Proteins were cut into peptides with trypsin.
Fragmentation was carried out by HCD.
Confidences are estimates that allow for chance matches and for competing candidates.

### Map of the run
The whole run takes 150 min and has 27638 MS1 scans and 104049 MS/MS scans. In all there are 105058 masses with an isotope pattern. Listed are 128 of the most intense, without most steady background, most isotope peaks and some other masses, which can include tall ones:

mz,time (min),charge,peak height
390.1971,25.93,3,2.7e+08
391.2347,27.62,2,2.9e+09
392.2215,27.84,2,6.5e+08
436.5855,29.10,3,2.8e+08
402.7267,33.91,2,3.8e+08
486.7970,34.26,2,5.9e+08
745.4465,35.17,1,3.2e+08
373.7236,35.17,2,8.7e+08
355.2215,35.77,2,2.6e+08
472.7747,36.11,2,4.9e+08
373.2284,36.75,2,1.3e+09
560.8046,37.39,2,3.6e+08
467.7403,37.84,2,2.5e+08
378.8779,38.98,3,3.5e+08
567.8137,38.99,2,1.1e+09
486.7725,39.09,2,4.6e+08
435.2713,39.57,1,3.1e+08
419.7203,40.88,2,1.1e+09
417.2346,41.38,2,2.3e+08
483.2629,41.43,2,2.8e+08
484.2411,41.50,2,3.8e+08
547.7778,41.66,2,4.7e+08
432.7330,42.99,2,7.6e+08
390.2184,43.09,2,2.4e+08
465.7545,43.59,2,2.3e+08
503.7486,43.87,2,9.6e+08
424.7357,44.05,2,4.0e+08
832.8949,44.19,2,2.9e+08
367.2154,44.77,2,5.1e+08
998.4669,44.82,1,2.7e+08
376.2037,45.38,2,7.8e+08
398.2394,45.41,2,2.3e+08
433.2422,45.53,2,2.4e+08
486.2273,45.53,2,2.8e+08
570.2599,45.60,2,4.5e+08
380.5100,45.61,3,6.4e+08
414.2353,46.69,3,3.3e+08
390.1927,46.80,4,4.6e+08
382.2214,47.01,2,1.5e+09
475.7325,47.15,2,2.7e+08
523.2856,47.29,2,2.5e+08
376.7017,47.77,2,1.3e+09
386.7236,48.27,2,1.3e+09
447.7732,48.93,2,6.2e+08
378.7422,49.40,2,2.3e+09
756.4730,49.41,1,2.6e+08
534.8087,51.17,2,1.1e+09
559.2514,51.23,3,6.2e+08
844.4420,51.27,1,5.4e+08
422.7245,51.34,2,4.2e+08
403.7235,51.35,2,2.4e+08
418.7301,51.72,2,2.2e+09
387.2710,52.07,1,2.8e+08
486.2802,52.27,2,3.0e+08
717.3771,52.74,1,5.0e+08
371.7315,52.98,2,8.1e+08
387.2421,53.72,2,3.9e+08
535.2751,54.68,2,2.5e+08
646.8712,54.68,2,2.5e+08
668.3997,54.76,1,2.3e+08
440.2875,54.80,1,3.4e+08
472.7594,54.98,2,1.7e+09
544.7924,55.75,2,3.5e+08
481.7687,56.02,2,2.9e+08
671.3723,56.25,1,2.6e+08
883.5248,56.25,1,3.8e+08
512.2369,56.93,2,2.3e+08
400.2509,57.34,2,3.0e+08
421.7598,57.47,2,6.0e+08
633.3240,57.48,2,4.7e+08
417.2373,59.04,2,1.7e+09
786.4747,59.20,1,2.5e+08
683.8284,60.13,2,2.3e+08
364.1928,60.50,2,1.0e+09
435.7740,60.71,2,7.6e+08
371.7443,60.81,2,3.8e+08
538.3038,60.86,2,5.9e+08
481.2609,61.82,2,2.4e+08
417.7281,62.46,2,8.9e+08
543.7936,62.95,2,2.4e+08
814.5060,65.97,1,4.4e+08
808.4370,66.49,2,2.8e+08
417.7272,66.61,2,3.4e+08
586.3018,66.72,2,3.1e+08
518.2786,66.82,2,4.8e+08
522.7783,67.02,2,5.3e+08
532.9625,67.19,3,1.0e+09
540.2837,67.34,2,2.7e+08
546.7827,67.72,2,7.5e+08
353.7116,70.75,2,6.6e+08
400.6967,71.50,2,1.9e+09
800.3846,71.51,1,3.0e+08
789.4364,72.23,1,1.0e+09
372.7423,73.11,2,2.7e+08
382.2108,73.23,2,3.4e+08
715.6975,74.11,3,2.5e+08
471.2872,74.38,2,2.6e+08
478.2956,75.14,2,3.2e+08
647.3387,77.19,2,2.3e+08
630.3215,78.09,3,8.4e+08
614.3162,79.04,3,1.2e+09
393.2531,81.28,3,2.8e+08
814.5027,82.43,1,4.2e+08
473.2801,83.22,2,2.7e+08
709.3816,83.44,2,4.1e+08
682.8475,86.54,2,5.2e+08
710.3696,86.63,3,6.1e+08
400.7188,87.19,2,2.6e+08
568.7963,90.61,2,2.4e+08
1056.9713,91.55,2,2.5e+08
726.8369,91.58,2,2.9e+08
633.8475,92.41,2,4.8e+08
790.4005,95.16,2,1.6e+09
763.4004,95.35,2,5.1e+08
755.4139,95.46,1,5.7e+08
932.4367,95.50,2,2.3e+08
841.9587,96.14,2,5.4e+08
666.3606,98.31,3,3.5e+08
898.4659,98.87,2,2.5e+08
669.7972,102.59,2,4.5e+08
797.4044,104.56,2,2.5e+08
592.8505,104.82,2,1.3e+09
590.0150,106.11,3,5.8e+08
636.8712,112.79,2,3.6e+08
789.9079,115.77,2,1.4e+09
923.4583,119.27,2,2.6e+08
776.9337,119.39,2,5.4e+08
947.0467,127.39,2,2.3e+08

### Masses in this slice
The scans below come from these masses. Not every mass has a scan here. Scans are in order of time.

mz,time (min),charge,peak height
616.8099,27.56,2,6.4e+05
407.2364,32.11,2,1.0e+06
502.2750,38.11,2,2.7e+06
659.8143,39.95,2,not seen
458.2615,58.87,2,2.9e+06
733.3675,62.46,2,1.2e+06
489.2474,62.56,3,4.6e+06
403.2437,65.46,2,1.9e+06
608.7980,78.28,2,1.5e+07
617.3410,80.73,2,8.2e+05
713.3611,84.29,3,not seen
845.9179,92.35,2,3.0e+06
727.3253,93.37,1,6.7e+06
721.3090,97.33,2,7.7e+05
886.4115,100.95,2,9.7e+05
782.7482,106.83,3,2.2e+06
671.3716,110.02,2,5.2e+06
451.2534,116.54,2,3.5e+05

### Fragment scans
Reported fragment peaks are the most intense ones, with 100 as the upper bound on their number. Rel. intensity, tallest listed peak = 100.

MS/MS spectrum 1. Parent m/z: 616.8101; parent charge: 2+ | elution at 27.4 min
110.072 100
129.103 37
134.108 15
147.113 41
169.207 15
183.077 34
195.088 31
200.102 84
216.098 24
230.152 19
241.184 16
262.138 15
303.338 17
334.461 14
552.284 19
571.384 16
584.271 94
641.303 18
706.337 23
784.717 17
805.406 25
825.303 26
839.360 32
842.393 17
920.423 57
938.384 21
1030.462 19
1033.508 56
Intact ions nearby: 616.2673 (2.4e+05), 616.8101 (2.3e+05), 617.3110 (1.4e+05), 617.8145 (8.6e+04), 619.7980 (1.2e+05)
Possible identities: {"AQLDVSNDKDK": 0.99}
Peaks accounted for:
147.113 → y1
262.138 → y2
706.337 → y6
805.406 → y7
920.423 → y8
1033.508 → y9
200.102 → b2
129.103 → y1-H2O
183.077 → b2-NH3

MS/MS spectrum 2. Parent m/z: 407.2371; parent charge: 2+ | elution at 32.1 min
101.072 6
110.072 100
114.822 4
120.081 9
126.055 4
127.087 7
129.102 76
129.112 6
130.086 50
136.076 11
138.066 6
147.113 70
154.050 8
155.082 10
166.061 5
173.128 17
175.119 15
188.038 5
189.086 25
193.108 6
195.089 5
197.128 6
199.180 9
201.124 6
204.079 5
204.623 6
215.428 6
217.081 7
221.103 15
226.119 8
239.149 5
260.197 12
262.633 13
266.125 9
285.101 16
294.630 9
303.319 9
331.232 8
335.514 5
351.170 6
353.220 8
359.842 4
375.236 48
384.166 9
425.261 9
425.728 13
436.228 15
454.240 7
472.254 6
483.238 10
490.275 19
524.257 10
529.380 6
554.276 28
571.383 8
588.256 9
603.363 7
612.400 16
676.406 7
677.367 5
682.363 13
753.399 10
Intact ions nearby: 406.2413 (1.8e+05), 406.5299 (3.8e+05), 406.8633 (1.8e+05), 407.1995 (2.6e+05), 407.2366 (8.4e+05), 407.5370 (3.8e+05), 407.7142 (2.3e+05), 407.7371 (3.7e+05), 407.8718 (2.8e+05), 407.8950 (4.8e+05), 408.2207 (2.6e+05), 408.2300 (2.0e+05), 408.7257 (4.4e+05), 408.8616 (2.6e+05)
Possible identities: {"HM(ox)VVALK": 0.99}
Peaks accounted for:
147.113 → y1
260.197 → y2
331.232 → y3
676.406 → y6
285.101 → b2
384.166 → b3
483.238 → b4
554.276 → b5
129.102 → y1-H2O
130.086 → y1-NH3
221.103 → b2-CH4SO
490.275 → b5-CH4SO
603.363 → b6-CH4SO
375.236 → parent-CH4SO²⁺
110.072 → H immonium

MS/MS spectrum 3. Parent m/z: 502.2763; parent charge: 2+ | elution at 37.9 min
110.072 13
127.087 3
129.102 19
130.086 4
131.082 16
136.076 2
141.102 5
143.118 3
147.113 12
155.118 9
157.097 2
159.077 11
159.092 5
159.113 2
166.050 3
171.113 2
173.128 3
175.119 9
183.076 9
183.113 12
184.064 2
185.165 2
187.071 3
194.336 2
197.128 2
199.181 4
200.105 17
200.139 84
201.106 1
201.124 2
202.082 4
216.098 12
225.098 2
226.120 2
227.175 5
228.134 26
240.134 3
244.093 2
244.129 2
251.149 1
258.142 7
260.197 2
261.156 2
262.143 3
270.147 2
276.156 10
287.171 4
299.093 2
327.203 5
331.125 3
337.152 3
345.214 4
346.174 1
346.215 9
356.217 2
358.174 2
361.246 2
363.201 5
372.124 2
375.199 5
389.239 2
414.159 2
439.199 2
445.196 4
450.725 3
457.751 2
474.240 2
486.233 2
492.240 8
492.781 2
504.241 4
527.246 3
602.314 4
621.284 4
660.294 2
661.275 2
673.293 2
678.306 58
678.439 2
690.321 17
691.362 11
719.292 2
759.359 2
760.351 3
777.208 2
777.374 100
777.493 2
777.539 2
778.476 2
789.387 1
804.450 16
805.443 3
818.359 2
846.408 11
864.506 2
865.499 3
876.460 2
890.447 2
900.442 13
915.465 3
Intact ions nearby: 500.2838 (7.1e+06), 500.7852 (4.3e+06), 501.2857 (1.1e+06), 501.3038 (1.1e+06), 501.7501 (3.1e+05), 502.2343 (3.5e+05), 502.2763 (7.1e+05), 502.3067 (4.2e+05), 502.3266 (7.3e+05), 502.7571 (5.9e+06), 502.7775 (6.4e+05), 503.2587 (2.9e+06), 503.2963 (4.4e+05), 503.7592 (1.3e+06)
Possible identities: {"AQISNETIK": 0.75, "anything else": 0.25}
Peaks accounted for:
147.113 → y1
260.197 → y2
361.246 → y3
691.362 → y6
804.450 → y7
200.105 → b2
129.102 → y1-H2O
130.086 → y1-NH3
457.751 → y8-H2O²⁺
183.076 → b2-NH3

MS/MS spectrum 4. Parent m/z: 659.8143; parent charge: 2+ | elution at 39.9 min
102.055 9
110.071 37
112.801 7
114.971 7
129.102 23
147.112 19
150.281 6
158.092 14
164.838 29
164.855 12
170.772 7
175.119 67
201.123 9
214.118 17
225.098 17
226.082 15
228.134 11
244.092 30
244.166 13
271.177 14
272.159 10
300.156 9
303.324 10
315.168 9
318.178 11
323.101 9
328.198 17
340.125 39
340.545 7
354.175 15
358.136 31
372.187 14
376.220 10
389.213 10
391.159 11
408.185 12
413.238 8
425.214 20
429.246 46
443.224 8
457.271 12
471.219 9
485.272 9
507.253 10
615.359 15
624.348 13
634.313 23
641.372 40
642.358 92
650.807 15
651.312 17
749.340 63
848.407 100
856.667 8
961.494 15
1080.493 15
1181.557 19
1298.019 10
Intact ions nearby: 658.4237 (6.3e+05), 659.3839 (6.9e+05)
Possible identities: {"ENNIVDSSAAGNK": 0.99}
Peaks accounted for:
147.112 → y1
318.178 → y3
389.213 → y4
634.313 → y7
749.340 → y8
848.407 → y9
961.494 → y10
244.092 → b2
358.136 → b3
471.219 → b4
129.102 → y1-H2O
372.187 → y4-NH3
443.224 → y5-NH3
226.082 → b2-H2O
340.125 → b3-H2O
102.055 → a1
650.807 → parent-H2O²⁺
651.312 → parent-H2O²⁺ 13C

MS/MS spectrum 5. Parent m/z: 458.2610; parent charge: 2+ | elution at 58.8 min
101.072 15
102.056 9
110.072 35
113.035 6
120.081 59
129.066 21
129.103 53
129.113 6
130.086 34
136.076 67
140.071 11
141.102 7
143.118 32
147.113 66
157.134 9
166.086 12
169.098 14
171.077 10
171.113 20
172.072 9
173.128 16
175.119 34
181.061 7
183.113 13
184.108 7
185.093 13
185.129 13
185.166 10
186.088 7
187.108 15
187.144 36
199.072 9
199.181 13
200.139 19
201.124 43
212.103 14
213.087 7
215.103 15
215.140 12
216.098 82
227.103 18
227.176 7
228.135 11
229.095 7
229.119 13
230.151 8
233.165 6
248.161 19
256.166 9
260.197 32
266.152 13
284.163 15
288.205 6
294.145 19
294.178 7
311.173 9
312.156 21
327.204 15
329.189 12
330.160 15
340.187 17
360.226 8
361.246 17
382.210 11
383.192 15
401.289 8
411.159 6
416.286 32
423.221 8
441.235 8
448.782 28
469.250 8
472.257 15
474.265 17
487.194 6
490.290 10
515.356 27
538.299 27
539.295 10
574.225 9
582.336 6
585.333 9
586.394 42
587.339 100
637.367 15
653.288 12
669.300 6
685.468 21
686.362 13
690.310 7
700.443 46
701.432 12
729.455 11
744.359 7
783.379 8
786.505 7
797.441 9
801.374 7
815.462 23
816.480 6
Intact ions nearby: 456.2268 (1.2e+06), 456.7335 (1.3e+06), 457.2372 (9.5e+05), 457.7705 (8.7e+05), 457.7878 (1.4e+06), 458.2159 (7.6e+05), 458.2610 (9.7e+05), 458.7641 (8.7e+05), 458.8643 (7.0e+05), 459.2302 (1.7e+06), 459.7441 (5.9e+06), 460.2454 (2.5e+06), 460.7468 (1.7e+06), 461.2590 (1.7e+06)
Possible identities: {"TNLPELTK": 0.99}
Peaks accounted for:
147.113 → y1
248.161 → y2
361.246 → y3
490.290 → y4
587.339 → y5
294.178 → y5²⁺
216.098 → b2
129.103 → y1-H2O
130.086 → y1-NH3
230.151 → y2-H2O
797.441 → y7-NH3
199.072 → b2-NH3
311.173 → b3-H2O
312.156 → b3-NH3
340.187 → int LPE
441.235 → int PELT
102.056 → E immonium

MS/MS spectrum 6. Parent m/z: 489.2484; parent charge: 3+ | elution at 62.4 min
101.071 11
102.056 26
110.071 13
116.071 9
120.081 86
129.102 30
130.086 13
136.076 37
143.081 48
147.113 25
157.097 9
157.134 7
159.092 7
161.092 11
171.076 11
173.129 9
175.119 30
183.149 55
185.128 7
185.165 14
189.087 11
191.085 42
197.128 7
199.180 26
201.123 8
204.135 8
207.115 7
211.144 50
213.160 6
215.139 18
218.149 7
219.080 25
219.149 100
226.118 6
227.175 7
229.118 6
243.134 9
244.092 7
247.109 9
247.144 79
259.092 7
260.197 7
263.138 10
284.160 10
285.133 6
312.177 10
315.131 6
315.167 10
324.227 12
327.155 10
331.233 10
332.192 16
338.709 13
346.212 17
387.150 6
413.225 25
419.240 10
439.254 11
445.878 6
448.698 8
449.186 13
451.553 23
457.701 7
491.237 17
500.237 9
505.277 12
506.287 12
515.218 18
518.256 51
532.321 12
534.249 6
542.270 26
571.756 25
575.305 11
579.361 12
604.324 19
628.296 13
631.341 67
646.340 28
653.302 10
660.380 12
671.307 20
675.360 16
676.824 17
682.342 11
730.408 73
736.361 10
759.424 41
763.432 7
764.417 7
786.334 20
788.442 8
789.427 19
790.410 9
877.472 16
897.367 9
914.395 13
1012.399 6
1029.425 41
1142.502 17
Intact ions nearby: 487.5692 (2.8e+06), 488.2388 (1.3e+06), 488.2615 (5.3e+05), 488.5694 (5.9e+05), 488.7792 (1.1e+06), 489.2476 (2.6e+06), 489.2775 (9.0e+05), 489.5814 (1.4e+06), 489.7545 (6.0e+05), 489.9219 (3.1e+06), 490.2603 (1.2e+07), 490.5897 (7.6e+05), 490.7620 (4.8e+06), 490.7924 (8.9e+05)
Possible identities: {"IPLIDQDEETHR": 0.99}
Peaks accounted for:
175.119 → y1
312.177 → y2
413.225 → y3
207.115 → y3²⁺
542.270 → y4
671.307 → y5
786.334 → y6
914.395 → y7
457.701 → y7²⁺
1029.425 → y8
515.218 → y8²⁺
1142.502 → y9
571.756 → y9²⁺
628.296 → y10²⁺
676.824 → y11²⁺
451.553 → y11³⁺
211.144 → b2
324.227 → b3
653.302 → y5-H2O
327.155 → y5-H2O²⁺
897.367 → y7-NH3
448.698 → y7-H2O²⁺
449.186 → y7-NH3²⁺
1012.399 → y8-NH3
183.149 → a2
439.254 → int PLID
682.342 → int PLIDQD
101.071 → Q immonium
102.056 → E immonium
110.071 → H immonium

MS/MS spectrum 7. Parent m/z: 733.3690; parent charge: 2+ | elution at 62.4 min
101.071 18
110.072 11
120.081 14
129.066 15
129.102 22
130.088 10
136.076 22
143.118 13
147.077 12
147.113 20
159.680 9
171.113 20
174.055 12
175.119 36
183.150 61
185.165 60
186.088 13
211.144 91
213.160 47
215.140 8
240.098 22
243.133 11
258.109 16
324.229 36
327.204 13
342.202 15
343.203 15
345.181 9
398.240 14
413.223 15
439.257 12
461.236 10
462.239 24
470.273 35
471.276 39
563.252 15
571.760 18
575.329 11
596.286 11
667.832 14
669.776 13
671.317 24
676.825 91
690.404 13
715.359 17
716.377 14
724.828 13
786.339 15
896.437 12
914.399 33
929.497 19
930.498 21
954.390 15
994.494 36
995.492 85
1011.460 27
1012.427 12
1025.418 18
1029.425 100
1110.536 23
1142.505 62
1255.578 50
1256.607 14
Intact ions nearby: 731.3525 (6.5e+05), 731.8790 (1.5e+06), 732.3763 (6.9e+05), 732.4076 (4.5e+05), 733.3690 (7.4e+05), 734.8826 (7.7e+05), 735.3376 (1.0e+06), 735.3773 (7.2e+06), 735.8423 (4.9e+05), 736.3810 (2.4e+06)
Same neutral mass as scan 6, at another charge and at about the same time. Shared peaks include that scan's y3, y5, y6, y7, y8, y9, y9²⁺ and y11²⁺.
Possible identities: {"IPLIDQDEETHR": 0.99}
Peaks accounted for:
175.119 → y1
413.223 → y3
671.317 → y5
786.339 → y6
914.399 → y7
1029.425 → y8
1142.505 → y9
571.760 → y9²⁺
1255.578 → y10
676.825 → y11²⁺
211.144 → b2
324.229 → b3
563.252 → y9-NH3²⁺
667.832 → y11-H2O²⁺
183.150 → a2
342.202 → int LID
439.257 → int PLID
101.071 → Q immonium
110.072 → H immonium

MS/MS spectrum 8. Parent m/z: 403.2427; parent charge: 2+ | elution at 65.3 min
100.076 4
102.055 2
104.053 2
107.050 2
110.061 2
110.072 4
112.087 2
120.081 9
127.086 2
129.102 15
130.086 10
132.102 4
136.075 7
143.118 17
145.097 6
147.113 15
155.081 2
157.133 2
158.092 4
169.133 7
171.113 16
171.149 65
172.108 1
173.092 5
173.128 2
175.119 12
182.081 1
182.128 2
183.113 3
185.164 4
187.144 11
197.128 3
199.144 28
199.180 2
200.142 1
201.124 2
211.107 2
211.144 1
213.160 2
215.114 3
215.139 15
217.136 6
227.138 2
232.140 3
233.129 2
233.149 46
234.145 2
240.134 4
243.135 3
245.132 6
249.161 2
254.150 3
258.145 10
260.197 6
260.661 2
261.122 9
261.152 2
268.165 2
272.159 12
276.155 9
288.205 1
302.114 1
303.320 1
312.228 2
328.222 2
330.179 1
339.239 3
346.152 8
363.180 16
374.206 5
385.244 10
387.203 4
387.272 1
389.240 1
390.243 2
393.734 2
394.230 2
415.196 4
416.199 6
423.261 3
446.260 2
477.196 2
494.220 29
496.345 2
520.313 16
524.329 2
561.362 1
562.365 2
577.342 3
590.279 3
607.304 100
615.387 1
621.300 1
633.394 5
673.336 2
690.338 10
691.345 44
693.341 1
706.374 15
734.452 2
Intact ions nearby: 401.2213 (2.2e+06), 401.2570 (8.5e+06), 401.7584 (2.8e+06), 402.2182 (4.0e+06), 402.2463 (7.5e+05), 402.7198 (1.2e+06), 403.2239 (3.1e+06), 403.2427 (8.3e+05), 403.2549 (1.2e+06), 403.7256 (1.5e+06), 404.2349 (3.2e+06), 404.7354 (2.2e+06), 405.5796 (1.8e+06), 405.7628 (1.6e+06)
Possible identities: {"ATLPYIK": 0.90}
Peaks accounted for:
147.113 → y1
260.197 → y2
423.261 → y3
520.313 → y4
260.661 → y4²⁺
633.394 → y5
734.452 → y6
173.092 → b2
129.102 → y1-H2O
130.086 → y1-NH3
155.081 → b2-H2O
268.165 → b3-H2O
145.097 → a2
136.075 → Y immonium

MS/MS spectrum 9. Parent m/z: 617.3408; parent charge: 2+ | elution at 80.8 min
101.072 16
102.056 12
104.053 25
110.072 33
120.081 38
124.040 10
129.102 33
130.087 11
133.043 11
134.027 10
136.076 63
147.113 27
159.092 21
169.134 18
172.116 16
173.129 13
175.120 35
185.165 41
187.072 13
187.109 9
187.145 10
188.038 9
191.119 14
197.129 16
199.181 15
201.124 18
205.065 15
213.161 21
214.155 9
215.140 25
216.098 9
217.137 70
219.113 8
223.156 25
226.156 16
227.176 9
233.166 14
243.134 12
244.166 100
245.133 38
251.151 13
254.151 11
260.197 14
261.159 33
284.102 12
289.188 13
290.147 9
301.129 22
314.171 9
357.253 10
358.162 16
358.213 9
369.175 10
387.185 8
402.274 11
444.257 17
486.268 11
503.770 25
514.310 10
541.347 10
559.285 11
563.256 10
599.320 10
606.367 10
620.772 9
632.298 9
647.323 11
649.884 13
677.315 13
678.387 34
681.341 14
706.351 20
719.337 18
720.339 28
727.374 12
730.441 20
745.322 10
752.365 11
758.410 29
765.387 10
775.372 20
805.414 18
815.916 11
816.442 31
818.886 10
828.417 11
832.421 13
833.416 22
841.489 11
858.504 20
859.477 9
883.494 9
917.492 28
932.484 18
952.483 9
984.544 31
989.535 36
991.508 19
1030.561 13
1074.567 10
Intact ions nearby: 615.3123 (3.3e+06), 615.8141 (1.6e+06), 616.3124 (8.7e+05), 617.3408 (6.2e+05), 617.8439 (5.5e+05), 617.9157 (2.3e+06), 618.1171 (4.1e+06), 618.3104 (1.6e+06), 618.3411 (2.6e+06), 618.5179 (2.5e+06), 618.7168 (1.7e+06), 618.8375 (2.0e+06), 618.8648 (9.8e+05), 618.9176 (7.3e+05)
Possible identities: {"MLMQNTLIAAK": 0.99}
Peaks accounted for:
147.113 → y1
289.188 → y3
402.274 → y4
730.441 → y7
858.504 → y8
989.535 → y9
245.133 → b2
832.421 → b7
129.102 → y1-H2O
130.087 → y1-NH3
201.124 → y2-NH3
841.489 → y8-NH3
486.268 → y9-H2O²⁺
358.162 → b3-H2O
217.137 → a2
101.072 → Q immonium
104.053 → M immonium

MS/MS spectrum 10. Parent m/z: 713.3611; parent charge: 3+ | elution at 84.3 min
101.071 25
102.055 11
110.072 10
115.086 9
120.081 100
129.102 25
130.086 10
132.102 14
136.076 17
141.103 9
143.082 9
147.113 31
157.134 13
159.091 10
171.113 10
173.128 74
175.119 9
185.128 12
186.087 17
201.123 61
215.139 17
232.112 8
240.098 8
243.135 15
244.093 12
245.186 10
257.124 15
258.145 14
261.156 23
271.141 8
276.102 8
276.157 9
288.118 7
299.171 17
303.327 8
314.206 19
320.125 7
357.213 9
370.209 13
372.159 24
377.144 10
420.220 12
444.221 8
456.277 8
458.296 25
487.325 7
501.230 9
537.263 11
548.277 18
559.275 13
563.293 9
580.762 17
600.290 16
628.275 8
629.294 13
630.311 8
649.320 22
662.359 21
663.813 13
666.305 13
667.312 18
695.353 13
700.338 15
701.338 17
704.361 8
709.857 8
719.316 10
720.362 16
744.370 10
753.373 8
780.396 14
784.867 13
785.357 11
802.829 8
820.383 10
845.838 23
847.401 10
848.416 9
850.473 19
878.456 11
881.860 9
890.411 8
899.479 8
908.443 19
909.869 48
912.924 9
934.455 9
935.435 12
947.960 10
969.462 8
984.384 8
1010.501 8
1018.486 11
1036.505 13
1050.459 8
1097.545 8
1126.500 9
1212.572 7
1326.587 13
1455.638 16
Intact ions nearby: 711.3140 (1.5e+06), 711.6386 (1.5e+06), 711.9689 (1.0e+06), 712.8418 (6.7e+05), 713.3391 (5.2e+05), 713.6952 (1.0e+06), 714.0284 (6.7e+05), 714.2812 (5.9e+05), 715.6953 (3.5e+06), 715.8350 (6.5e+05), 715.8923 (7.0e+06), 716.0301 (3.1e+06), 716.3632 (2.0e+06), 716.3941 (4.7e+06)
Possible identities: {"SILANAIENDSC(cam)PHELINK": 0.99}
Peaks accounted for:
147.113 → y1
261.156 → y2
487.325 → y4
850.473 → y7
1010.501 → y8
1097.545 → y9
1212.572 → y10
1326.587 → y11
663.813 → y11²⁺
1455.638 → y12
784.867 → y13²⁺
820.383 → y14²⁺
912.924 → y16²⁺
969.462 → y17²⁺
201.123 → b2
314.206 → b3
129.102 → y1-H2O
130.086 → y1-NH3
357.213 → y3-NH3
719.316 → y12-H2O²⁺
173.128 → a2
257.124 → int ANA
299.171 → int LAN
370.209 → int LANA
102.055 → E immonium
110.072 → H immonium

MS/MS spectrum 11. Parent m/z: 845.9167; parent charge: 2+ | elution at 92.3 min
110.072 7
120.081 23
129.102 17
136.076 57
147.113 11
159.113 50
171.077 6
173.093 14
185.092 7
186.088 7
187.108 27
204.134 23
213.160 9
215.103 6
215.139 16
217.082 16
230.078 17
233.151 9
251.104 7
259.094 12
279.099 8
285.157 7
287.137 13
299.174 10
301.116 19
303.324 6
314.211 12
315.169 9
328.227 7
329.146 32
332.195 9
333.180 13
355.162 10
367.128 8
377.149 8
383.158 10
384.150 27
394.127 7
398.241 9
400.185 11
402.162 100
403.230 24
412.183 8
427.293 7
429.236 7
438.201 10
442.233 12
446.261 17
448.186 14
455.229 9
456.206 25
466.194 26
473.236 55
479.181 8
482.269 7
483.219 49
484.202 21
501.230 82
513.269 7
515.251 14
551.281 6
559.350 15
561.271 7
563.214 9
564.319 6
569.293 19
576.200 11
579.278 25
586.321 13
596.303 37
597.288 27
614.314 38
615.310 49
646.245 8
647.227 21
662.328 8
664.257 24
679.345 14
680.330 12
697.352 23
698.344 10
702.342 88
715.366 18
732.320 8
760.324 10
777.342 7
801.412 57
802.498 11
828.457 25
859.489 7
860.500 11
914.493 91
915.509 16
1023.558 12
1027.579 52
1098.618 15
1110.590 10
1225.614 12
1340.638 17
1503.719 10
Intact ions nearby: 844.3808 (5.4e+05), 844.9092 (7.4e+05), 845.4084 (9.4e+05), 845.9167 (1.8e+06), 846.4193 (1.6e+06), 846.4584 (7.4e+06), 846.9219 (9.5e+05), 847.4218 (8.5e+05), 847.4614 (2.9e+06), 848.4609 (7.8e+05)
Possible identities: {"TDFDNAILVSPDAGGAK": 0.98}
Peaks accounted for:
147.113 → y1
332.195 → y4
403.230 → y5
615.310 → y7
702.342 → y8
801.412 → y9
914.493 → y10
1027.579 → y11
1098.618 → y12
217.082 → b2
479.181 → b4
664.257 → b6
777.342 → b7
129.102 → y1-H2O
315.169 → y4-NH3
501.230 → y6-NH3
576.200 → b5-NH3
646.245 → b6-H2O
647.227 → b6-NH3
760.324 → b7-NH3
186.088 → int AGG
299.174 → int NAI
301.116 → int DNA
377.149 → int FDN
448.186 → int FDNA
120.081 → F immonium

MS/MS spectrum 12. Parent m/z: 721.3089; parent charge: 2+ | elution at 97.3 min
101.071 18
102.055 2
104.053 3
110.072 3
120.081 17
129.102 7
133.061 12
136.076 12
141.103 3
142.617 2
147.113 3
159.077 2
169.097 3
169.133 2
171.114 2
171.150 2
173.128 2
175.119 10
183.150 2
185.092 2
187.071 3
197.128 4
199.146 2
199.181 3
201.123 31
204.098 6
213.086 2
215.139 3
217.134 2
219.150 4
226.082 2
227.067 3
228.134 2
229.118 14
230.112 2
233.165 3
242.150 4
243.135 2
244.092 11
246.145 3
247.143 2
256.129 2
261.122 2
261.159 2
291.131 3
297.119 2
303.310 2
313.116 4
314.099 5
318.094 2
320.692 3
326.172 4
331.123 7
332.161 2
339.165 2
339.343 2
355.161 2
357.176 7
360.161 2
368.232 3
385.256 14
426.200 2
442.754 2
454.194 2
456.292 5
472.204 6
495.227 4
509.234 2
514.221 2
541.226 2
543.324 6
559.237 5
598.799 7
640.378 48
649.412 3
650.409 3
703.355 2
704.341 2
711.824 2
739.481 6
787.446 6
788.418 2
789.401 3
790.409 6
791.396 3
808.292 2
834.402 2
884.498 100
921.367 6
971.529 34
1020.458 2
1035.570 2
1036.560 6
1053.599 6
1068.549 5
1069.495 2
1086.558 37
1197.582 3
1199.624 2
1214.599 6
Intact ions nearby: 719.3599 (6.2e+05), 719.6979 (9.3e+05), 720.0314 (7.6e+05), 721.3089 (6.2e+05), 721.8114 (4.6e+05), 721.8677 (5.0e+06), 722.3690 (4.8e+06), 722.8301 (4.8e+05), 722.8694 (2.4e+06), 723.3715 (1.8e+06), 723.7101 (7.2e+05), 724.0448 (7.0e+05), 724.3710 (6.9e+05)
Possible identities: {"VFDC(cam)GDNIVMSAN": 0.75, "anything else": 0.25}
Peaks accounted for:
133.061 → y1
204.098 → y2
291.131 → y3
247.143 → b2
808.292 → b7
921.367 → b8
1020.458 → b9
187.071 → y2-NH3
219.150 → a2
104.053 → M immonium
120.081 → F immonium

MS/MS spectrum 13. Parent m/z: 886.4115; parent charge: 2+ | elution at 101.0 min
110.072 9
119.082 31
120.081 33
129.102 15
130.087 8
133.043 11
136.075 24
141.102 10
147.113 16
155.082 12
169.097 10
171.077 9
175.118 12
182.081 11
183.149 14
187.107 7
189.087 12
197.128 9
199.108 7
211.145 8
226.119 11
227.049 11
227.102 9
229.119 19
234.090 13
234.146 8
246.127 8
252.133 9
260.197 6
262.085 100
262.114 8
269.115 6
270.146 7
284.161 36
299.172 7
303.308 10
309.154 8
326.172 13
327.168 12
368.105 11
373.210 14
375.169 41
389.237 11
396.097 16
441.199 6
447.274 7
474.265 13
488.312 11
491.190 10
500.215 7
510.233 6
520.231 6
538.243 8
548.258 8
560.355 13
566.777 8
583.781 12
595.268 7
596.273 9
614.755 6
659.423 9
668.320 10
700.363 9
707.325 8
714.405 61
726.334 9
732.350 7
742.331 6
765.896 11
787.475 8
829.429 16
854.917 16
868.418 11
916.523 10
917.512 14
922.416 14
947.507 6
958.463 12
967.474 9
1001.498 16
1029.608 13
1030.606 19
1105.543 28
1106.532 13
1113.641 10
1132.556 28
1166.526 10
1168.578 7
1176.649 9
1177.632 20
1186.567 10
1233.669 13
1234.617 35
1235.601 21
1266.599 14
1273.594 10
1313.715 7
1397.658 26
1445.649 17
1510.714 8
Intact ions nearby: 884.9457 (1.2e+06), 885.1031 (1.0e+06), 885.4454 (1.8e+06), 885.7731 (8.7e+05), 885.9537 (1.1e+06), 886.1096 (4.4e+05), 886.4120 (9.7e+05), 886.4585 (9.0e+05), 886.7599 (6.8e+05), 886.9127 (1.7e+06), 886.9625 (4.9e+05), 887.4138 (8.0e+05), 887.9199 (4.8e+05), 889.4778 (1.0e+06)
Possible identities: {"TC(cam)IYEFEDPEVLEK": 0.98}
Peaks accounted for:
147.113 → y1
389.237 → y3
488.312 → y4
714.405 → y6
829.429 → y7
958.463 → y8
1105.543 → y9
1397.658 → y11
1510.714 → y12
262.085 → b2
375.169 → b3
538.243 → b4
129.102 → y1-H2O
130.087 → y1-NH3
520.231 → b4-H2O
234.090 → a2
326.172 → int PEV
441.199 → int DPEV
120.081 → F immonium
133.043 → C(cam) immonium
136.075 → Y immonium

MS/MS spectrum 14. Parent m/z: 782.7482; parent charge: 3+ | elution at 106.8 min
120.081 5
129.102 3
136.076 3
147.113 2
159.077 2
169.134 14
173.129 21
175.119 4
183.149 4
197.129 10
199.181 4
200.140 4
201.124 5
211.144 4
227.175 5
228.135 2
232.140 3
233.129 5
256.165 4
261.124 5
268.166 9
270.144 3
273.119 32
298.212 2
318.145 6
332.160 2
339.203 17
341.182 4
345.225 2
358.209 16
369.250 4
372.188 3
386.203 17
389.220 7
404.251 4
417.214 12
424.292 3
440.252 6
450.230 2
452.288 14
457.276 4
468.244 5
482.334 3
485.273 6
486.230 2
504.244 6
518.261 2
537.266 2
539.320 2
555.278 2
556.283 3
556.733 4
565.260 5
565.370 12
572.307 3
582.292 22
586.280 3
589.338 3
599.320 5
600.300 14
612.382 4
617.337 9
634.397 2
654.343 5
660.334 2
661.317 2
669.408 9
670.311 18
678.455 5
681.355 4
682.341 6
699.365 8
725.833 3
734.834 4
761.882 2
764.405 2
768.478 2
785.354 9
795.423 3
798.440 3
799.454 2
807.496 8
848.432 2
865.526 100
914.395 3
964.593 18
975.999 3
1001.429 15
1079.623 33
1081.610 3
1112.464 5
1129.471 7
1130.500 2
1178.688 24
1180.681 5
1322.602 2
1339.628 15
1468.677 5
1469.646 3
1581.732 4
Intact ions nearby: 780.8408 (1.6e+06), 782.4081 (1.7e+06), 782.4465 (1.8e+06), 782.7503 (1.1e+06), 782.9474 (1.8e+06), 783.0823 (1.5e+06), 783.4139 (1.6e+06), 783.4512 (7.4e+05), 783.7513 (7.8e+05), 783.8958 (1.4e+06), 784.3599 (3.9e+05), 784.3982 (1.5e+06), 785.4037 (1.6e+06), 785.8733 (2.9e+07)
Possible identities: {"SIPVAALIIEPIQSEGGDNHASK": 0.99}
Peaks accounted for:
147.113 → y1
556.283 → y5
785.354 → y8
914.395 → y9
1001.429 → y10
1129.471 → y11
1339.628 → y13
670.311 → y13²⁺
1468.677 → y14
734.834 → y14²⁺
1581.732 → y15
201.124 → b2
539.320 → b6
129.102 → y1-H2O
1112.464 → y11-NH3
556.733 → y11-NH3²⁺
1322.602 → y13-NH3
661.317 → y13-H2O²⁺
725.833 → y14-H2O²⁺
634.397 → b7-H2O
173.129 → a2

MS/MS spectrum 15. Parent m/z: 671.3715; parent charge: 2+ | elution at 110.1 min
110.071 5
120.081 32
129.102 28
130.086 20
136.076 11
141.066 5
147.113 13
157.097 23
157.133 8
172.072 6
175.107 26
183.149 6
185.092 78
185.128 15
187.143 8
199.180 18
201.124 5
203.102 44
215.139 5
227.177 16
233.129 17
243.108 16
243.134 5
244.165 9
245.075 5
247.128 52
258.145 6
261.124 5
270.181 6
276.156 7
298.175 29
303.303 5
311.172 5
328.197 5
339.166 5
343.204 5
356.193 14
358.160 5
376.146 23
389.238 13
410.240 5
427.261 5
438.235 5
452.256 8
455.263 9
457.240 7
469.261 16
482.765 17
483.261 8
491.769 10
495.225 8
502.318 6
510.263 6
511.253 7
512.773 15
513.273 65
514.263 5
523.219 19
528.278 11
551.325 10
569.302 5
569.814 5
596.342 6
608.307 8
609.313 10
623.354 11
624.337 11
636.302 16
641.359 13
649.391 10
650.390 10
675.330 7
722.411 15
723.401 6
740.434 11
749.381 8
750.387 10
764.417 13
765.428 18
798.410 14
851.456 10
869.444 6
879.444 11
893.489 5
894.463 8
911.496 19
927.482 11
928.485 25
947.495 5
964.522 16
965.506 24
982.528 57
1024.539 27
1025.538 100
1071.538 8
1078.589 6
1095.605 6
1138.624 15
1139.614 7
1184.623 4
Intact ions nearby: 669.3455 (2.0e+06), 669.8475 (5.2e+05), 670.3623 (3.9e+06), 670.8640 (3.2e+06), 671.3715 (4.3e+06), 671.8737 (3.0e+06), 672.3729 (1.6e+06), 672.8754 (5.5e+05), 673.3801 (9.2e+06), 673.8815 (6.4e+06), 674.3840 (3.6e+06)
Possible identities: {"LATGANIVGNALID": 0.99}
Peaks accounted for:
247.128 → y2
185.128 → b2
343.204 → b4
528.278 → b6
641.359 → b7
740.434 → b8
911.496 → b10
982.528 → b11
1095.605 → b12
1139.614 → y12-H2O
510.263 → b6-H2O
511.253 → b6-NH3
623.354 → b7-H2O
624.337 → b7-NH3
722.411 → b8-H2O
723.401 → b8-NH3
893.489 → b10-H2O
894.463 → b10-NH3
964.522 → b11-H2O
965.506 → b11-NH3
1078.589 → b12-NH3
157.133 → a2
243.108 → int GAN
270.181 → int IVG
356.193 → int GANI

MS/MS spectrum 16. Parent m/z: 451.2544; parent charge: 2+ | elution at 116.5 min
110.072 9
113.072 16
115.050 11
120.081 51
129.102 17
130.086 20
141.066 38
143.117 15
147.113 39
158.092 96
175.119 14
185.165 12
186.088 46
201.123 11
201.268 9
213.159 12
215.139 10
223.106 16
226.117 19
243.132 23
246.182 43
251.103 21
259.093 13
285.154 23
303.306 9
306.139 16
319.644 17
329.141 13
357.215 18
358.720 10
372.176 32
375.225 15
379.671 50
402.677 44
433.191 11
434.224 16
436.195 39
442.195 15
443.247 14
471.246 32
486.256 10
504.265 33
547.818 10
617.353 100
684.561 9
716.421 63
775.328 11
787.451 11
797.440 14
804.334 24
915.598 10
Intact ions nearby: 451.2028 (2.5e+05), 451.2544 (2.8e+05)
Possible identities: {"NAVLEEVK": 0.99}
Peaks accounted for:
147.113 → y1
246.182 → y2
375.225 → y3
504.265 → y4
617.353 → y5
716.421 → y6
358.720 → y6²⁺
787.451 → y7
186.088 → b2
285.154 → b3
129.102 → y1-H2O
130.086 → y1-NH3
357.215 → y3-H2O
486.256 → y4-H2O
158.092 → a2
185.165 → int VL-CO
213.159 → int VL
259.093 → int EE
372.176 → int LEE
471.246 → int VLEE

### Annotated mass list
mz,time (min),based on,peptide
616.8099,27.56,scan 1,AQLDVSNDKDK
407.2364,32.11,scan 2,HM(ox)VVALK
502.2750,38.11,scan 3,AQISNETIK (uncertain)
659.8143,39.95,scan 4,ENNIVDSSAAGNK
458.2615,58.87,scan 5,TNLPELTK
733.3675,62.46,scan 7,IPLIDQDEETHR
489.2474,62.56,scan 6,IPLIDQDEETHR
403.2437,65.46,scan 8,ATLPYIK
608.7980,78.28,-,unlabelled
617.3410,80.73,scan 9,MLMQNTLIAAK
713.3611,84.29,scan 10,SILANAIENDSC(cam)PHELINK
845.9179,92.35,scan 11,TDFDNAILVSPDAGGAK
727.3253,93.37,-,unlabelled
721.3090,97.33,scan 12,VFDC(cam)GDNIVMSAN (uncertain)
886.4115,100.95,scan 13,TC(cam)IYEFEDPEVLEK
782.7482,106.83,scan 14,SIPVAALIIEPIQSEGGDNHASK
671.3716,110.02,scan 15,LATGANIVGNALID
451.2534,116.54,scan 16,NAVLEEVK